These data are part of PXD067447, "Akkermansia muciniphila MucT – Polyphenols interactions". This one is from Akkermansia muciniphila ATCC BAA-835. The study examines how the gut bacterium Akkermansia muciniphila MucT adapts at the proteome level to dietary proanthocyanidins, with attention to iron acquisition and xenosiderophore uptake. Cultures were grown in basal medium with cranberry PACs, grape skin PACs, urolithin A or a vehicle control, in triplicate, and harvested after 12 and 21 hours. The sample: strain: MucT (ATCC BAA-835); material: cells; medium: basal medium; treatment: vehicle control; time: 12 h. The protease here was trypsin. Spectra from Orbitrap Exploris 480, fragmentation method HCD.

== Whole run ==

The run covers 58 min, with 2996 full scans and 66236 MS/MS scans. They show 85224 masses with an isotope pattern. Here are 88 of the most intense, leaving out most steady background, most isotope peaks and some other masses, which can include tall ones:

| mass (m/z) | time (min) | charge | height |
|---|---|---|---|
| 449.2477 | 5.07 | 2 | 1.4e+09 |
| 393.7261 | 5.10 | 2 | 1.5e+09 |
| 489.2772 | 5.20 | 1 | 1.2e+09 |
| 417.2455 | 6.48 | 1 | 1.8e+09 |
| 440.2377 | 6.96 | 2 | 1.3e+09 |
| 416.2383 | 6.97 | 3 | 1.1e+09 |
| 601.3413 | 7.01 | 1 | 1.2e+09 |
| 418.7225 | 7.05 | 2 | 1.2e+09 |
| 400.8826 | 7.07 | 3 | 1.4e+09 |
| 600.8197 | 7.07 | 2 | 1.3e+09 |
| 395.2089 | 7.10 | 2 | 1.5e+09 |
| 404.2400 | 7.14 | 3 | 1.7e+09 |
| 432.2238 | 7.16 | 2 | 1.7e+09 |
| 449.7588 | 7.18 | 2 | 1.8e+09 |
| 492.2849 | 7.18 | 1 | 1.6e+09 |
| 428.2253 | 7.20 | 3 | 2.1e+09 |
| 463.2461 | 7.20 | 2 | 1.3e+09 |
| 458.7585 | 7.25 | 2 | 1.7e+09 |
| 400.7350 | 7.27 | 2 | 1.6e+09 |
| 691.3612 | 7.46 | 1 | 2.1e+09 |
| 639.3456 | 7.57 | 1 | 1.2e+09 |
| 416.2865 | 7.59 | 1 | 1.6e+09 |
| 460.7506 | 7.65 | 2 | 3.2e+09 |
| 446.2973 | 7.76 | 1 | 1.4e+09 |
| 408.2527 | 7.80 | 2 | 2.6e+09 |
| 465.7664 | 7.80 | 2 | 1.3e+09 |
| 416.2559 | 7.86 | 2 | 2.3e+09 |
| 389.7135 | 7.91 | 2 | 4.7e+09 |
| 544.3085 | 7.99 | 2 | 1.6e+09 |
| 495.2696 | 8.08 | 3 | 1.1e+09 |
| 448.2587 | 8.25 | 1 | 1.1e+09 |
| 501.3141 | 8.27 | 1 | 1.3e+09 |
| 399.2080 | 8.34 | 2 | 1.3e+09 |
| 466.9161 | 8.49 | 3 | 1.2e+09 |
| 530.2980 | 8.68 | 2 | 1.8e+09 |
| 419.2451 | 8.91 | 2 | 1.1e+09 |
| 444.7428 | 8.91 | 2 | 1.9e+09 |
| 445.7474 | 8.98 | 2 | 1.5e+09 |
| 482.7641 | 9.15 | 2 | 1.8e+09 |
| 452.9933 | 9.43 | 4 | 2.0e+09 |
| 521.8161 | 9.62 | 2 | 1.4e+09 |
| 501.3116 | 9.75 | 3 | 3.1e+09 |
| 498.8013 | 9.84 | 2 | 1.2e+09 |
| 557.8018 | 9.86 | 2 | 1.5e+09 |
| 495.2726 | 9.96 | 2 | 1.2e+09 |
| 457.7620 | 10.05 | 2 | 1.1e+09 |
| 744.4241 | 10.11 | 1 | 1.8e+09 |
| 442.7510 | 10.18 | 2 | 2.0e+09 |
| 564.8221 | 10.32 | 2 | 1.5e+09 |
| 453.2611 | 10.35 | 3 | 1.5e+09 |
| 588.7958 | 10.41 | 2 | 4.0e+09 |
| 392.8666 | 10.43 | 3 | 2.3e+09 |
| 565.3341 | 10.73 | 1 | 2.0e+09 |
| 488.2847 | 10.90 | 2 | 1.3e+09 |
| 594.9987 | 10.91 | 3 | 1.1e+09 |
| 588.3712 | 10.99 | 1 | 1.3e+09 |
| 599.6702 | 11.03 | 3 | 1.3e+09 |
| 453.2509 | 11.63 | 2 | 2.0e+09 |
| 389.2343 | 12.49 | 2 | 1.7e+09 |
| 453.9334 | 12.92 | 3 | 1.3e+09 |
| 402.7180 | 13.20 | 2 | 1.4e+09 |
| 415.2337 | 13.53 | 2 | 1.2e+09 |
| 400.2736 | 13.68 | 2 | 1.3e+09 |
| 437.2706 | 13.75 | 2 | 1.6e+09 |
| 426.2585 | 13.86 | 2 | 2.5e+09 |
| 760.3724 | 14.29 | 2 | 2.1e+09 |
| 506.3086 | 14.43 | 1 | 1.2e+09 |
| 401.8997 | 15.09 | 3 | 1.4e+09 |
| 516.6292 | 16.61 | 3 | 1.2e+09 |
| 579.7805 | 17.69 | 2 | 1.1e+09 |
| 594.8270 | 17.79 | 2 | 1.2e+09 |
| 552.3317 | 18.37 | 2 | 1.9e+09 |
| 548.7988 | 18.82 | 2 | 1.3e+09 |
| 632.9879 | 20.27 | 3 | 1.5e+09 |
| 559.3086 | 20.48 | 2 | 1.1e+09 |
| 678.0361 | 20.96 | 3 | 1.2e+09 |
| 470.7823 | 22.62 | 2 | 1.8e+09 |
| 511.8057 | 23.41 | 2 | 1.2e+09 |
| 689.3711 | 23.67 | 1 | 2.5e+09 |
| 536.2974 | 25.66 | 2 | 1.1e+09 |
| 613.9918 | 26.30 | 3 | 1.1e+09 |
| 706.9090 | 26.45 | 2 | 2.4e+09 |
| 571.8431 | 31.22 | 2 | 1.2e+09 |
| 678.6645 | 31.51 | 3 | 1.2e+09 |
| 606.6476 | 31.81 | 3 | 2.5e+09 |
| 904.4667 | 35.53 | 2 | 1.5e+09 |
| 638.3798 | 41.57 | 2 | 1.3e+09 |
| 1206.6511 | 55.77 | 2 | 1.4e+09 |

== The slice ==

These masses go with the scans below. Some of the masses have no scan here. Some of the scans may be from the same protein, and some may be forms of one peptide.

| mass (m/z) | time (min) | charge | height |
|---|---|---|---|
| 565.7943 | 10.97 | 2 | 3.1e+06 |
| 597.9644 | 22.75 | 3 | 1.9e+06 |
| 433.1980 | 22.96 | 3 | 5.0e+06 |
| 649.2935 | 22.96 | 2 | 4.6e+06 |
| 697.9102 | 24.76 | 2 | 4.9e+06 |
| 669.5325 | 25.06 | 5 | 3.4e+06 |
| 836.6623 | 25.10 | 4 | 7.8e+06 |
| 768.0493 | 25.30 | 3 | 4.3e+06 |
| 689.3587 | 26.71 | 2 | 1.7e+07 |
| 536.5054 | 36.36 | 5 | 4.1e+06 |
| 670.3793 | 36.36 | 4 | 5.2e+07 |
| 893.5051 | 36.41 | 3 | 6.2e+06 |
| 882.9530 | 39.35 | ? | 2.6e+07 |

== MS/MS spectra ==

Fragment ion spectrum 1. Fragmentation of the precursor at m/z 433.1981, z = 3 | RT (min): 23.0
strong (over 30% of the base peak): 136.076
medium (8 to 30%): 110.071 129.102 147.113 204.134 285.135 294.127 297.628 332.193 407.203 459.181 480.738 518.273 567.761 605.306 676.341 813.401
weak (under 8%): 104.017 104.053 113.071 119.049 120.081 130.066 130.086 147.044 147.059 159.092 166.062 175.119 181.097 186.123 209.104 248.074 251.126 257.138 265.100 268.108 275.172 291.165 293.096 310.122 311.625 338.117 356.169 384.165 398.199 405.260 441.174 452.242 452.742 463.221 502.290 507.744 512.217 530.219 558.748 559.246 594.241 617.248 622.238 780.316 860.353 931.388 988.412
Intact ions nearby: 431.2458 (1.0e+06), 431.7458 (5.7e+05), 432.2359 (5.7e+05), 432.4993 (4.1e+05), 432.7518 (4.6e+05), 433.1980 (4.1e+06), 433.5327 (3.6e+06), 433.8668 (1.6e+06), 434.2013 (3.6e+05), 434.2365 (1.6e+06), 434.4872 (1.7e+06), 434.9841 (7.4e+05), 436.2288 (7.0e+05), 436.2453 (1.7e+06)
Best hit: YC(pam)FHASWGAGK (90%)
Source protein: GreA/GreB family elongation factor (Amuc_0531, B2UNZ9)
Fragment annotation: 147.113 (y1 +K), 204.134 (y2 +G), 275.172 (y3 +A), 332.193 (y4 +G), 518.273 (y5 +W), 605.306 (y6 +S), 676.341 (y7 +A), 813.401 (y8 +H), 407.203 (y8++), 480.738 (y9++ +F), 567.761 (y10++ +C(pam)), 338.117 (b2 +YC(pam)), 622.238 (b4 +FH), 311.625 (b4++), 780.316 (b6 +AS), 129.102 (y1-H2O), 130.086 (y1-NH3), 186.123 (y2-H2O), 251.126 (y5-NH3++), 398.199 (y8-H2O++), 559.246 (y10-NH3++), 310.122 (a2), 209.104 (int. HA), 257.138 (int. FH-CO), 285.135 (int. FH), 356.169 (int. FHA), 459.181 (int. C(pam)FH), 530.219 (int. C(pam)FHA), 110.071 (immonium H), 120.081 (immonium F), 136.076 (immonium Y), 159.092 (immonium W)

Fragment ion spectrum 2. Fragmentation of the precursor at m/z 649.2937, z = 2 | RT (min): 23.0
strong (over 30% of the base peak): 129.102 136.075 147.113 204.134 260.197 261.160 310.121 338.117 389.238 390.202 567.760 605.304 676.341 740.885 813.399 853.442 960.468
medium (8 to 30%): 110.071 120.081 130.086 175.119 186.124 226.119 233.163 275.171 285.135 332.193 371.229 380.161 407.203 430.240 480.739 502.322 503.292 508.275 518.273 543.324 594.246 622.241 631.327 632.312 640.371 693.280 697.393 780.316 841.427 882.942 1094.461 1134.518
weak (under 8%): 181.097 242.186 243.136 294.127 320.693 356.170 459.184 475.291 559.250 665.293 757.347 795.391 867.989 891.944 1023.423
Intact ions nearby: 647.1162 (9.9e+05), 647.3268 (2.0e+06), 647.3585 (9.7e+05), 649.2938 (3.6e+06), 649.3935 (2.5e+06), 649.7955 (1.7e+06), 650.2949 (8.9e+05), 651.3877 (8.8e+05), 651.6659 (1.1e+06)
Same neutral mass as scan 1, in a different charge state and at about the same time. Recurring here: that scan's y4, y5, y6, y7, y8, y8++, y9++ and y10++.
Best hit: YC(pam)FHASWGAGK (90%)
Source protein: GreA/GreB family elongation factor (Amuc_0531, B2UNZ9)
Fragment annotation: 147.113 (y1 +K), 204.134 (y2 +G), 275.171 (y3 +A), 332.193 (y4 +G), 518.273 (y5 +W), 605.304 (y6 +S), 676.341 (y7 +A), 813.399 (y8 +H), 407.203 (y8++), 960.468 (y9 +F), 480.739 (y9++), 1134.518 (y10 +C(pam)), 567.760 (y10++), 338.117 (b2 +YC(pam)), 622.241 (b4 +FH), 693.280 (b5 +A), 780.316 (b6 +S), 1023.423 (b8 +WG), 1094.461 (b9 +A), 129.102 (y1-H2O), 130.086 (y1-NH3), 186.124 (y2-H2O), 795.391 (y8-H2O), 559.250 (y10-NH3++), 310.121 (a2), 594.246 (a4), 285.135 (int. FH), 356.170 (int. FHA), 459.184 (int. C(pam)FH), 110.071 (immonium H), 120.081 (immonium F), 136.075 (immonium Y)

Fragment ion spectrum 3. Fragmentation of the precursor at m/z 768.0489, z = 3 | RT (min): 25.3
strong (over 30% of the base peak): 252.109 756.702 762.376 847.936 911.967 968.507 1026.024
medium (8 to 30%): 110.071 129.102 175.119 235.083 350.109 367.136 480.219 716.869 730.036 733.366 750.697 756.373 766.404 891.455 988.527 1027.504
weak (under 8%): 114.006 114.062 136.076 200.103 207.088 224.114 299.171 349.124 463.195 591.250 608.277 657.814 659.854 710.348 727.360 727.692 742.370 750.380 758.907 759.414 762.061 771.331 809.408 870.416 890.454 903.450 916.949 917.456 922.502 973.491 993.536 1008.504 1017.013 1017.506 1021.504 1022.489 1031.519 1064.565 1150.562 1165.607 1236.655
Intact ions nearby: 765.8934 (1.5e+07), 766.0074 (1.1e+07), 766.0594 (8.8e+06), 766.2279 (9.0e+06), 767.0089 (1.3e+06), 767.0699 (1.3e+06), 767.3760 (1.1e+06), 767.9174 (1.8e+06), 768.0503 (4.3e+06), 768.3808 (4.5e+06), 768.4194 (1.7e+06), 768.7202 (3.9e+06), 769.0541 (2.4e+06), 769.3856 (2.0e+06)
Best hit: NHDLQYVNSSRPSAM(ox)NALLR (80%); else NHDLQYVNSSRPSAMNSLLR (10%)
Another sequence also explains some of the peaks.
Fragment annotation (best match): 175.119 (y1 +R), 988.527 (y9), 659.854 (y12++ +SSR), 716.869 (y13++ +N), 766.404 (y14++ +V), 847.936 (y15++ +Y), 911.967 (y16++ +Q), 968.507 (y17++ +L), 1026.024 (y18++ +D), 730.036 (y19+++ +H), 252.109 (b2 +NH), 367.136 (b3 +D), 480.219 (b4 +L), 608.277 (b5 +Q), 771.331 (b6 +Y), 870.416 (b7 +V), 657.814 (b11++), 903.450 (y16-NH3++), 1017.013 (y18-H2O++), 1017.506 (y18-NH3++), 235.083 (b2-NH3), 349.124 (b3-H2O), 350.109 (b3-NH3), 463.195 (b4-NH3), 591.250 (b5-NH3), 224.114 (a2), 762.376 (prec-NH3+++), 299.171 (int. NAL), 110.071 (immonium H), 136.076 (immonium Y)

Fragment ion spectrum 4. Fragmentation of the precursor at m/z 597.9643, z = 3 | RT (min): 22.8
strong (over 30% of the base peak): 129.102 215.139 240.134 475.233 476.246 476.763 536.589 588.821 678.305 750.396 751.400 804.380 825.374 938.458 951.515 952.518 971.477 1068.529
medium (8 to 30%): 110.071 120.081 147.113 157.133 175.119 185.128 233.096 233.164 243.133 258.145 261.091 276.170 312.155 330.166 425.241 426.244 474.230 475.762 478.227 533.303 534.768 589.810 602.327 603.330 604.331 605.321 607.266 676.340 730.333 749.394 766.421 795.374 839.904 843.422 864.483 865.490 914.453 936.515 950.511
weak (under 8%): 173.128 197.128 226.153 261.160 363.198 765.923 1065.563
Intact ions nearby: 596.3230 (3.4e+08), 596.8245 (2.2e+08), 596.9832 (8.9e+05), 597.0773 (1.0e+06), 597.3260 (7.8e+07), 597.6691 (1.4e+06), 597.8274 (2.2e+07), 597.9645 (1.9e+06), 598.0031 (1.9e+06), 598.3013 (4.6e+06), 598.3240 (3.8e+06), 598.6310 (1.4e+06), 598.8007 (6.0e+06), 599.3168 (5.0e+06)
Best hit: IAPGRYC(pam)FHASWGAGK (30%); else something unlisted (70%)
Source protein: GreA/GreB family elongation factor (Amuc_0531, B2UNZ9), if the peptide is right
Fragment annotation: 147.113 (y1 +K), 676.340 (y7), 804.380 (y14++), 536.589 (y14+++), 839.904 (y15++ +A), 185.128 (b2 +IA), 129.102 (y1-H2O), 258.145 (y3-NH3), 795.374 (y14-H2O++), 157.133 (a2), 110.071 (immonium H), 120.081 (immonium F)

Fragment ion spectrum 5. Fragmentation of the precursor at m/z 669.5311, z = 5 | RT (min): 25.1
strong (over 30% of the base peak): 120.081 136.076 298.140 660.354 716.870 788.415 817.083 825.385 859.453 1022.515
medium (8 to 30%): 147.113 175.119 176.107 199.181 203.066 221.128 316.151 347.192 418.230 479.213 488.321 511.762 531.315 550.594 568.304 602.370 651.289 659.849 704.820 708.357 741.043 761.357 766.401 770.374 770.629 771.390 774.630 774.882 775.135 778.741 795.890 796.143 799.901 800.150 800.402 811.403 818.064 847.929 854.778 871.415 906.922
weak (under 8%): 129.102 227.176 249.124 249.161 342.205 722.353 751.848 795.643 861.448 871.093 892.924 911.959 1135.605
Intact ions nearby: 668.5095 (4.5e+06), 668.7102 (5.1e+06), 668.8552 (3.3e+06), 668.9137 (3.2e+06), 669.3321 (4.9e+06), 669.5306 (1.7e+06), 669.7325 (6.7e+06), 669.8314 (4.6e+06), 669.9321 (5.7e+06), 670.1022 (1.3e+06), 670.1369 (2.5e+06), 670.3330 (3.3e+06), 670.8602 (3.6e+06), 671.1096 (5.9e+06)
Best hit: FTEEEIHRNHDLQYVNSSRPSAMNSLLR (90%)
Source protein: Beta-lactamase (Amuc_0183, B2UM78)
Fragment annotation: 175.119 (y1 +R), 488.321 (y4 +SLL), 602.370 (y5 +N), 659.849 (y12++), 716.870 (y13++ +N), 766.401 (y14++ +V), 847.929 (y15++ +Y), 911.959 (y16++ +Q), 249.124 (b2 +FT), 704.820 (b11++), 761.357 (b12++ +L), 825.385 (b13++ +Q), 550.594 (b13+++), 906.922 (b14++ +Y), 871.093 (b22+++), 708.357 (y13-NH3++), 221.128 (a2), 120.081 (immonium F), 136.076 (immonium Y)

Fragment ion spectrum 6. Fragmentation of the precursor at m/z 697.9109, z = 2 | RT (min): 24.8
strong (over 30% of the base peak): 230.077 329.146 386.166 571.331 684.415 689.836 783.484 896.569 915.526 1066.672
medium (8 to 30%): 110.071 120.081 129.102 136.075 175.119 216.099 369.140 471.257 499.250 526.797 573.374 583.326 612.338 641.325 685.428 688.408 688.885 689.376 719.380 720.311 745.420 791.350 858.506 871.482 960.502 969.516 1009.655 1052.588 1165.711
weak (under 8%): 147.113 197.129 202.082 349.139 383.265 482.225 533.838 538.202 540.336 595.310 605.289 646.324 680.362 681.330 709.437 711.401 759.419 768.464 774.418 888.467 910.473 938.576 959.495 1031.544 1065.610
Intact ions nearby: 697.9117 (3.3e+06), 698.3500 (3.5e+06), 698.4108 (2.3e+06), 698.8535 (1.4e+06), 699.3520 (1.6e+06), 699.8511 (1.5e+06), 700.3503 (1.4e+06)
Best hit: NDVGIIVLPNGRK (99%)
Source protein: Beta-lactamase (Amuc_0183, B2UM78)
Fragment annotation: 147.113 (y1 +K), 571.331 (y5), 684.415 (y6 +L), 783.484 (y7 +V), 896.569 (y8 +I), 1009.655 (y9 +I), 1066.672 (y10 +G), 533.838 (y10++), 230.077 (b2 +ND), 329.146 (b3 +V), 386.166 (b4 +G), 499.250 (b5 +I), 612.338 (b6 +I), 711.401 (b7 +V), 129.102 (y1-H2O), 369.140 (b4-NH3), 482.225 (b5-NH3), 595.310 (b6-NH3), 202.082 (a2), 471.257 (a5), 383.265 (int. VGII)
Looks chimeric with: NNDHGIGDLTALR, charge 2, m/z 698.35; its peaks: 175.119 (y1), 538.202 (b5), 573.374 (y5), 745.420 (y7), 858.506 (y8), 915.526 (y9), 1052.588 (y10)

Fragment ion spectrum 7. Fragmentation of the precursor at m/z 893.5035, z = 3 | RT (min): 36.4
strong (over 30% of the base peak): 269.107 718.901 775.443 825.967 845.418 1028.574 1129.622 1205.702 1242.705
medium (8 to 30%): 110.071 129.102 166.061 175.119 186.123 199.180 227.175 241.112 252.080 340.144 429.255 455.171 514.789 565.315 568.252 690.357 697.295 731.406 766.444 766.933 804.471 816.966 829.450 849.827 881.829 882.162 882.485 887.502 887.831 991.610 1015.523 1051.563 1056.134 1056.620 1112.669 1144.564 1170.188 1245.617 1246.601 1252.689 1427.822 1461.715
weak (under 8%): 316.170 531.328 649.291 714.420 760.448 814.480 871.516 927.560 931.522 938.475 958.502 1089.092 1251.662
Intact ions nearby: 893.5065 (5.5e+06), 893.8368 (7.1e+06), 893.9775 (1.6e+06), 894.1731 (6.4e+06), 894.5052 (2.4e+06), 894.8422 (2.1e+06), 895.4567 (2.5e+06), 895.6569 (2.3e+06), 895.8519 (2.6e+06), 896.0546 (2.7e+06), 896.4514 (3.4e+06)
Best hit: MHADLEKLLSLGKITPSLAEKLDR (99%)
Source protein: GreA/GreB family elongation factor (Amuc_0531, B2UNZ9)
Fragment annotation: 175.119 (y1 +R), 531.328 (y4 +KLD), 731.406 (y6 +AE), 931.522 (y8 +SL), 1028.574 (y9 +P), 514.789 (y9++), 1129.622 (y10 +T), 565.315 (y10++), 1242.705 (y11 +I), 1427.822 (y13 +GK), 714.420 (y13++), 814.480 (y15++ +SL), 927.560 (y17++ +LL), 991.610 (y18++ +K), 1056.134 (y19++ +E), 1112.669 (y20++ +L), 1170.188 (y21++ +D), 1205.702 (y22++ +A), 849.827 (y23+++ +H), 269.107 (b2 +MH), 340.144 (b3 +A), 455.171 (b4 +D), 568.252 (b5 +L), 697.295 (b6 +E), 938.475 (b8 +KL), 1051.563 (b9 +L), 718.901 (b13++), 775.443 (b14++ +I), 825.967 (b15++ +T), 1252.689 (b23++), 766.444 (b14-H2O++), 766.933 (b14-NH3++), 816.966 (b15-H2O++), 241.112 (a2), 887.502 (prec-H2O+++), 887.831 (prec-NH3+++), 186.123 (int. GK), 199.180 (int. LL-CO), 227.175 (int. LL), 110.071 (immonium H)

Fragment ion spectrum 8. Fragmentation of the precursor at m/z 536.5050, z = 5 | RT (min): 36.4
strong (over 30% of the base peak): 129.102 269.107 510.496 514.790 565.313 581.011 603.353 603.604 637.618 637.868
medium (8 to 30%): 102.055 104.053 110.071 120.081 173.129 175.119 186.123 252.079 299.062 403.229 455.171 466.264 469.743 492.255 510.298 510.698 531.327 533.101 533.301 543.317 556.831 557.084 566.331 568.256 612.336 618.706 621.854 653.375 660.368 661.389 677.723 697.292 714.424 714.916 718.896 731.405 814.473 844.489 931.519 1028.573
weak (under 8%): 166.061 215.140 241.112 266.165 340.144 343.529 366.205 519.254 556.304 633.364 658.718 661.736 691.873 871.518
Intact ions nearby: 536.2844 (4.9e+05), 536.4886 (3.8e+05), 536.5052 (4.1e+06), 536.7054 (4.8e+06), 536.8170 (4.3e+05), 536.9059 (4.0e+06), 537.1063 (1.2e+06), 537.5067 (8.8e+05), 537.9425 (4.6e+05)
Same neutral mass as scan 7, at another charge and at about the same time. Shared peaks include scan 7's y1, y4, y6, y8, y9, y9++, y10++ and y15++.
Best hit: MHADLEKLLSLGKITPSLAEKLDR (99%)
Source protein: GreA/GreB family elongation factor (Amuc_0531, B2UNZ9)
Fragment annotation: 175.119 (y1 +R), 403.229 (y3 +LD), 531.327 (y4 +K), 266.165 (y4++), 660.368 (y5 +E), 731.405 (y6 +A), 366.205 (y6++), 844.489 (y7 +L), 931.519 (y8 +S), 466.264 (y8++), 1028.573 (y9 +P), 514.790 (y9++), 343.529 (y9+++), 565.313 (y10++ +T), 621.854 (y11++ +I), 814.473 (y15++), 543.317 (y15+++), 581.011 (y16+++ +L), 618.706 (y17+++ +L), 510.298 (y23^5), 269.107 (b2 +MH), 340.144 (b3 +A), 455.171 (b4 +D), 568.256 (b5 +L), 697.292 (b6 +E), 469.743 (b8++ +KL), 718.896 (b13++), 612.336 (b17+++), 556.304 (y10-H2O++), 241.112 (a2), 533.101 (prec-NH3^5), 186.123 (int. GK), 215.140 (int. IT), 102.055 (immonium E), 104.053 (immonium M), 110.071 (immonium H), 510.496 (y23^5 iso1), 510.698 (y23^5 iso2), 533.301 (prec-NH3^5 iso1)

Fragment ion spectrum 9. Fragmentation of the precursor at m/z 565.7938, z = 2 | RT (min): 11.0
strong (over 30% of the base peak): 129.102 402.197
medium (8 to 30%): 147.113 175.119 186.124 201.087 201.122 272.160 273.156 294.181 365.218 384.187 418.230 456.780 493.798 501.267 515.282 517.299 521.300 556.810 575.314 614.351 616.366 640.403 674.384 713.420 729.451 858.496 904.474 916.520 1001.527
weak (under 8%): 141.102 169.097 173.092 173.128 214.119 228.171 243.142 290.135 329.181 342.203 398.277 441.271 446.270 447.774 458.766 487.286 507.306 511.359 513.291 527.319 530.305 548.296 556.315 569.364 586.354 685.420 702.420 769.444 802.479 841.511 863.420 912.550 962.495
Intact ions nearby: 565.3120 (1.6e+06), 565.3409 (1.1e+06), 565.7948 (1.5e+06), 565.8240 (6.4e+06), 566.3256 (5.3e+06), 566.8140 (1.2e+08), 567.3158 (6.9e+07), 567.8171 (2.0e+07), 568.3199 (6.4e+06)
Best hit: PAVSAADSSAVR (30%); else LRDDNALEGK (5%); else something unlisted (65%)
Another sequence also explains some of the peaks.
Source protein: Beta-lactamase (Amuc_0183, B2UM78), if the peptide is right
Fragment annotation (best match): 175.119 (y1 +R), 863.420 (y9), 962.495 (y10 +V), 169.097 (b2 +PA), 141.102 (a2)

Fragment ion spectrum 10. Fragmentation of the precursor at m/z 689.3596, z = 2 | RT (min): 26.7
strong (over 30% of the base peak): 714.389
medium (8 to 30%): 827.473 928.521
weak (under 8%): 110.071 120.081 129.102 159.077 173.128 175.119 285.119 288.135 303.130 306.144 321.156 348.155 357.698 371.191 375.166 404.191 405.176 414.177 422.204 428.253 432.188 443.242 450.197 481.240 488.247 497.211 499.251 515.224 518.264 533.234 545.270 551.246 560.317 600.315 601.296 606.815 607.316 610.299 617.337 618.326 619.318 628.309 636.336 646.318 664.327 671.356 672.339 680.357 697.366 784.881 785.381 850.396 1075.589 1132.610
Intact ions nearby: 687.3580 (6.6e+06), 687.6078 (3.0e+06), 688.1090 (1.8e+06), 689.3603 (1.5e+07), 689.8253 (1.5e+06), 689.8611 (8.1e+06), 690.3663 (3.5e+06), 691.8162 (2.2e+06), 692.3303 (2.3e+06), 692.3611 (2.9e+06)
Best hit: TGSGFTLPGGGVTAR (99%)
Source protein: Beta-lactamase (Amuc_0183, B2UM78)
Fragment annotation: 175.119 (y1 +R), 560.317 (y6), 617.337 (y7 +G), 714.389 (y8 +P), 357.698 (y8++), 827.473 (y9 +L), 928.521 (y10 +T), 1075.589 (y11 +F), 1132.610 (y12 +G), 159.077 (b2 +TG), 303.130 (b4 +SG), 450.197 (b5 +F), 551.246 (b6 +T), 664.327 (b7 +L), 600.315 (y7-NH3), 697.366 (y8-NH3), 285.119 (b4-H2O), 432.188 (b5-H2O), 533.234 (b6-H2O), 646.318 (b7-H2O), 422.204 (a5), 636.336 (a7), 680.357 (prec-H2O++), 288.135 (int. GFT-H2O), 306.144 (int. GFT), 120.081 (immonium F)

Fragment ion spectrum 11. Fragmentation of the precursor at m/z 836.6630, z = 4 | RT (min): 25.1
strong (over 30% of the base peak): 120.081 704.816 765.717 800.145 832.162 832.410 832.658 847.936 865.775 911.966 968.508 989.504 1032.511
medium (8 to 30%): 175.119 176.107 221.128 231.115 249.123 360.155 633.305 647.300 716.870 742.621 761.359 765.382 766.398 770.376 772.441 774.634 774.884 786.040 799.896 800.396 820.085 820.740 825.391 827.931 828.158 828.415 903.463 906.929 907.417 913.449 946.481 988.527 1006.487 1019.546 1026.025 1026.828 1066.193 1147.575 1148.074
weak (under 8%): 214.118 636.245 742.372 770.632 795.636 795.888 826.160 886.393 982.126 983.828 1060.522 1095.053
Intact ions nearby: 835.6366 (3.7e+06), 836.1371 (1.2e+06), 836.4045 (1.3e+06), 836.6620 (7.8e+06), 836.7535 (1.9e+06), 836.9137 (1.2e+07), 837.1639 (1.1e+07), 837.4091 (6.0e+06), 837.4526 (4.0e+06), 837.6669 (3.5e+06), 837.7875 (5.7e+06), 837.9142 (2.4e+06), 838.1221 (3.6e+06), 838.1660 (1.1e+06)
The same neutral mass as scan 5, at another charge and at about the same time. The peaks in common include that scan's b12++, b13++, b14++, y1, y13++, y14++, y15++ and y16++.
Best hit: FTEEEIHRNHDLQYVNSSRPSAMNSLLR (99%)
Source protein: Beta-lactamase (Amuc_0183, B2UM78)
Fragment annotation: 175.119 (y1 +R), 988.527 (y9), 716.870 (y13++), 766.398 (y14++ +V), 847.936 (y15++ +Y), 911.966 (y16++ +Q), 968.508 (y17++ +L), 1026.025 (y18++ +D), 820.085 (y21+++ +RNH), 865.775 (y22+++ +H), 903.463 (y23+++ +I), 946.481 (y24+++ +E), 989.504 (y25+++ +E), 742.372 (y25++++), 1032.511 (y26+++ +E), 774.634 (y26++++), 1066.193 (y27+++ +T), 799.896 (y27++++), 249.123 (b2 +FT), 636.245 (b5 +EEE), 886.393 (b7 +IH), 647.300 (b10++ +RNH), 704.816 (b11++ +D), 761.359 (b12++ +L), 825.391 (b13++ +Q), 906.929 (b14++ +Y), 786.040 (b19+++), 231.115 (b2-H2O), 360.155 (b3-H2O), 221.128 (a2), 832.162 (prec-H2O++++), 832.410 (prec-NH3++++), 214.118 (int. VN), 120.081 (immonium F), 742.621 (y25++++ iso1), 774.884 (y26++++ iso1), 800.145 (y27++++ iso1), 800.396 (y27++++ iso2), 832.658 (prec-NH3++++ iso1)

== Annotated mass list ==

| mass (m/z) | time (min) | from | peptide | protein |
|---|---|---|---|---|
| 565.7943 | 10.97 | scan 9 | PAVSAADSSAVR (only a guess) | Beta-lactamase (B2UM78), if the peptide is right |
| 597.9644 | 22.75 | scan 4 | IAPGRYC(pam)FHASWGAGK (only a guess) | GreA/GreB family elongation factor (B2UNZ9), if the peptide is right |
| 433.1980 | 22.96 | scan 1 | YC(pam)FHASWGAGK | GreA/GreB family elongation factor (B2UNZ9) |
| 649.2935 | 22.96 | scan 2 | YC(pam)FHASWGAGK | GreA/GreB family elongation factor (B2UNZ9) |
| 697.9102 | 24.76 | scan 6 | NDVGIIVLPNGRK | Beta-lactamase (B2UM78) |
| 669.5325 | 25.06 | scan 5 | FTEEEIHRNHDLQYVNSSRPSAMNSLLR | Beta-lactamase (B2UM78) |
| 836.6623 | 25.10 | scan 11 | FTEEEIHRNHDLQYVNSSRPSAMNSLLR | Beta-lactamase (B2UM78) |
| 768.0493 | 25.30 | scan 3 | NHDLQYVNSSRPSAM(ox)NALLR (uncertain) | - |
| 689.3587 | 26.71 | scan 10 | TGSGFTLPGGGVTAR | Beta-lactamase (B2UM78) |
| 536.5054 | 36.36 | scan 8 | MHADLEKLLSLGKITPSLAEKLDR | GreA/GreB family elongation factor (B2UNZ9) |
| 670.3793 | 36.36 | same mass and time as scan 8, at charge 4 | MHADLEKLLSLGKITPSLAEKLDR | GreA/GreB family elongation factor (B2UNZ9) |
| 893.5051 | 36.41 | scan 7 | MHADLEKLLSLGKITPSLAEKLDR | GreA/GreB family elongation factor (B2UNZ9) |
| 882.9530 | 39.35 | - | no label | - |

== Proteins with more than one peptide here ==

- Scans 1, 2, 7 and 8: 2 peptides of GreA/GreB family elongation factor (Amuc_0531, B2UNZ9). These scans cover residues 1-24 and 30-40 of its 615 residues. Scan 4 may belong here too.
- Scans 5, 6, 10 and 11: 3 peptides of Beta-lactamase (Amuc_0183, B2UM78). These scans cover residues 170-197 and 241-268 of its 306 residues. Scan 9 may belong here too.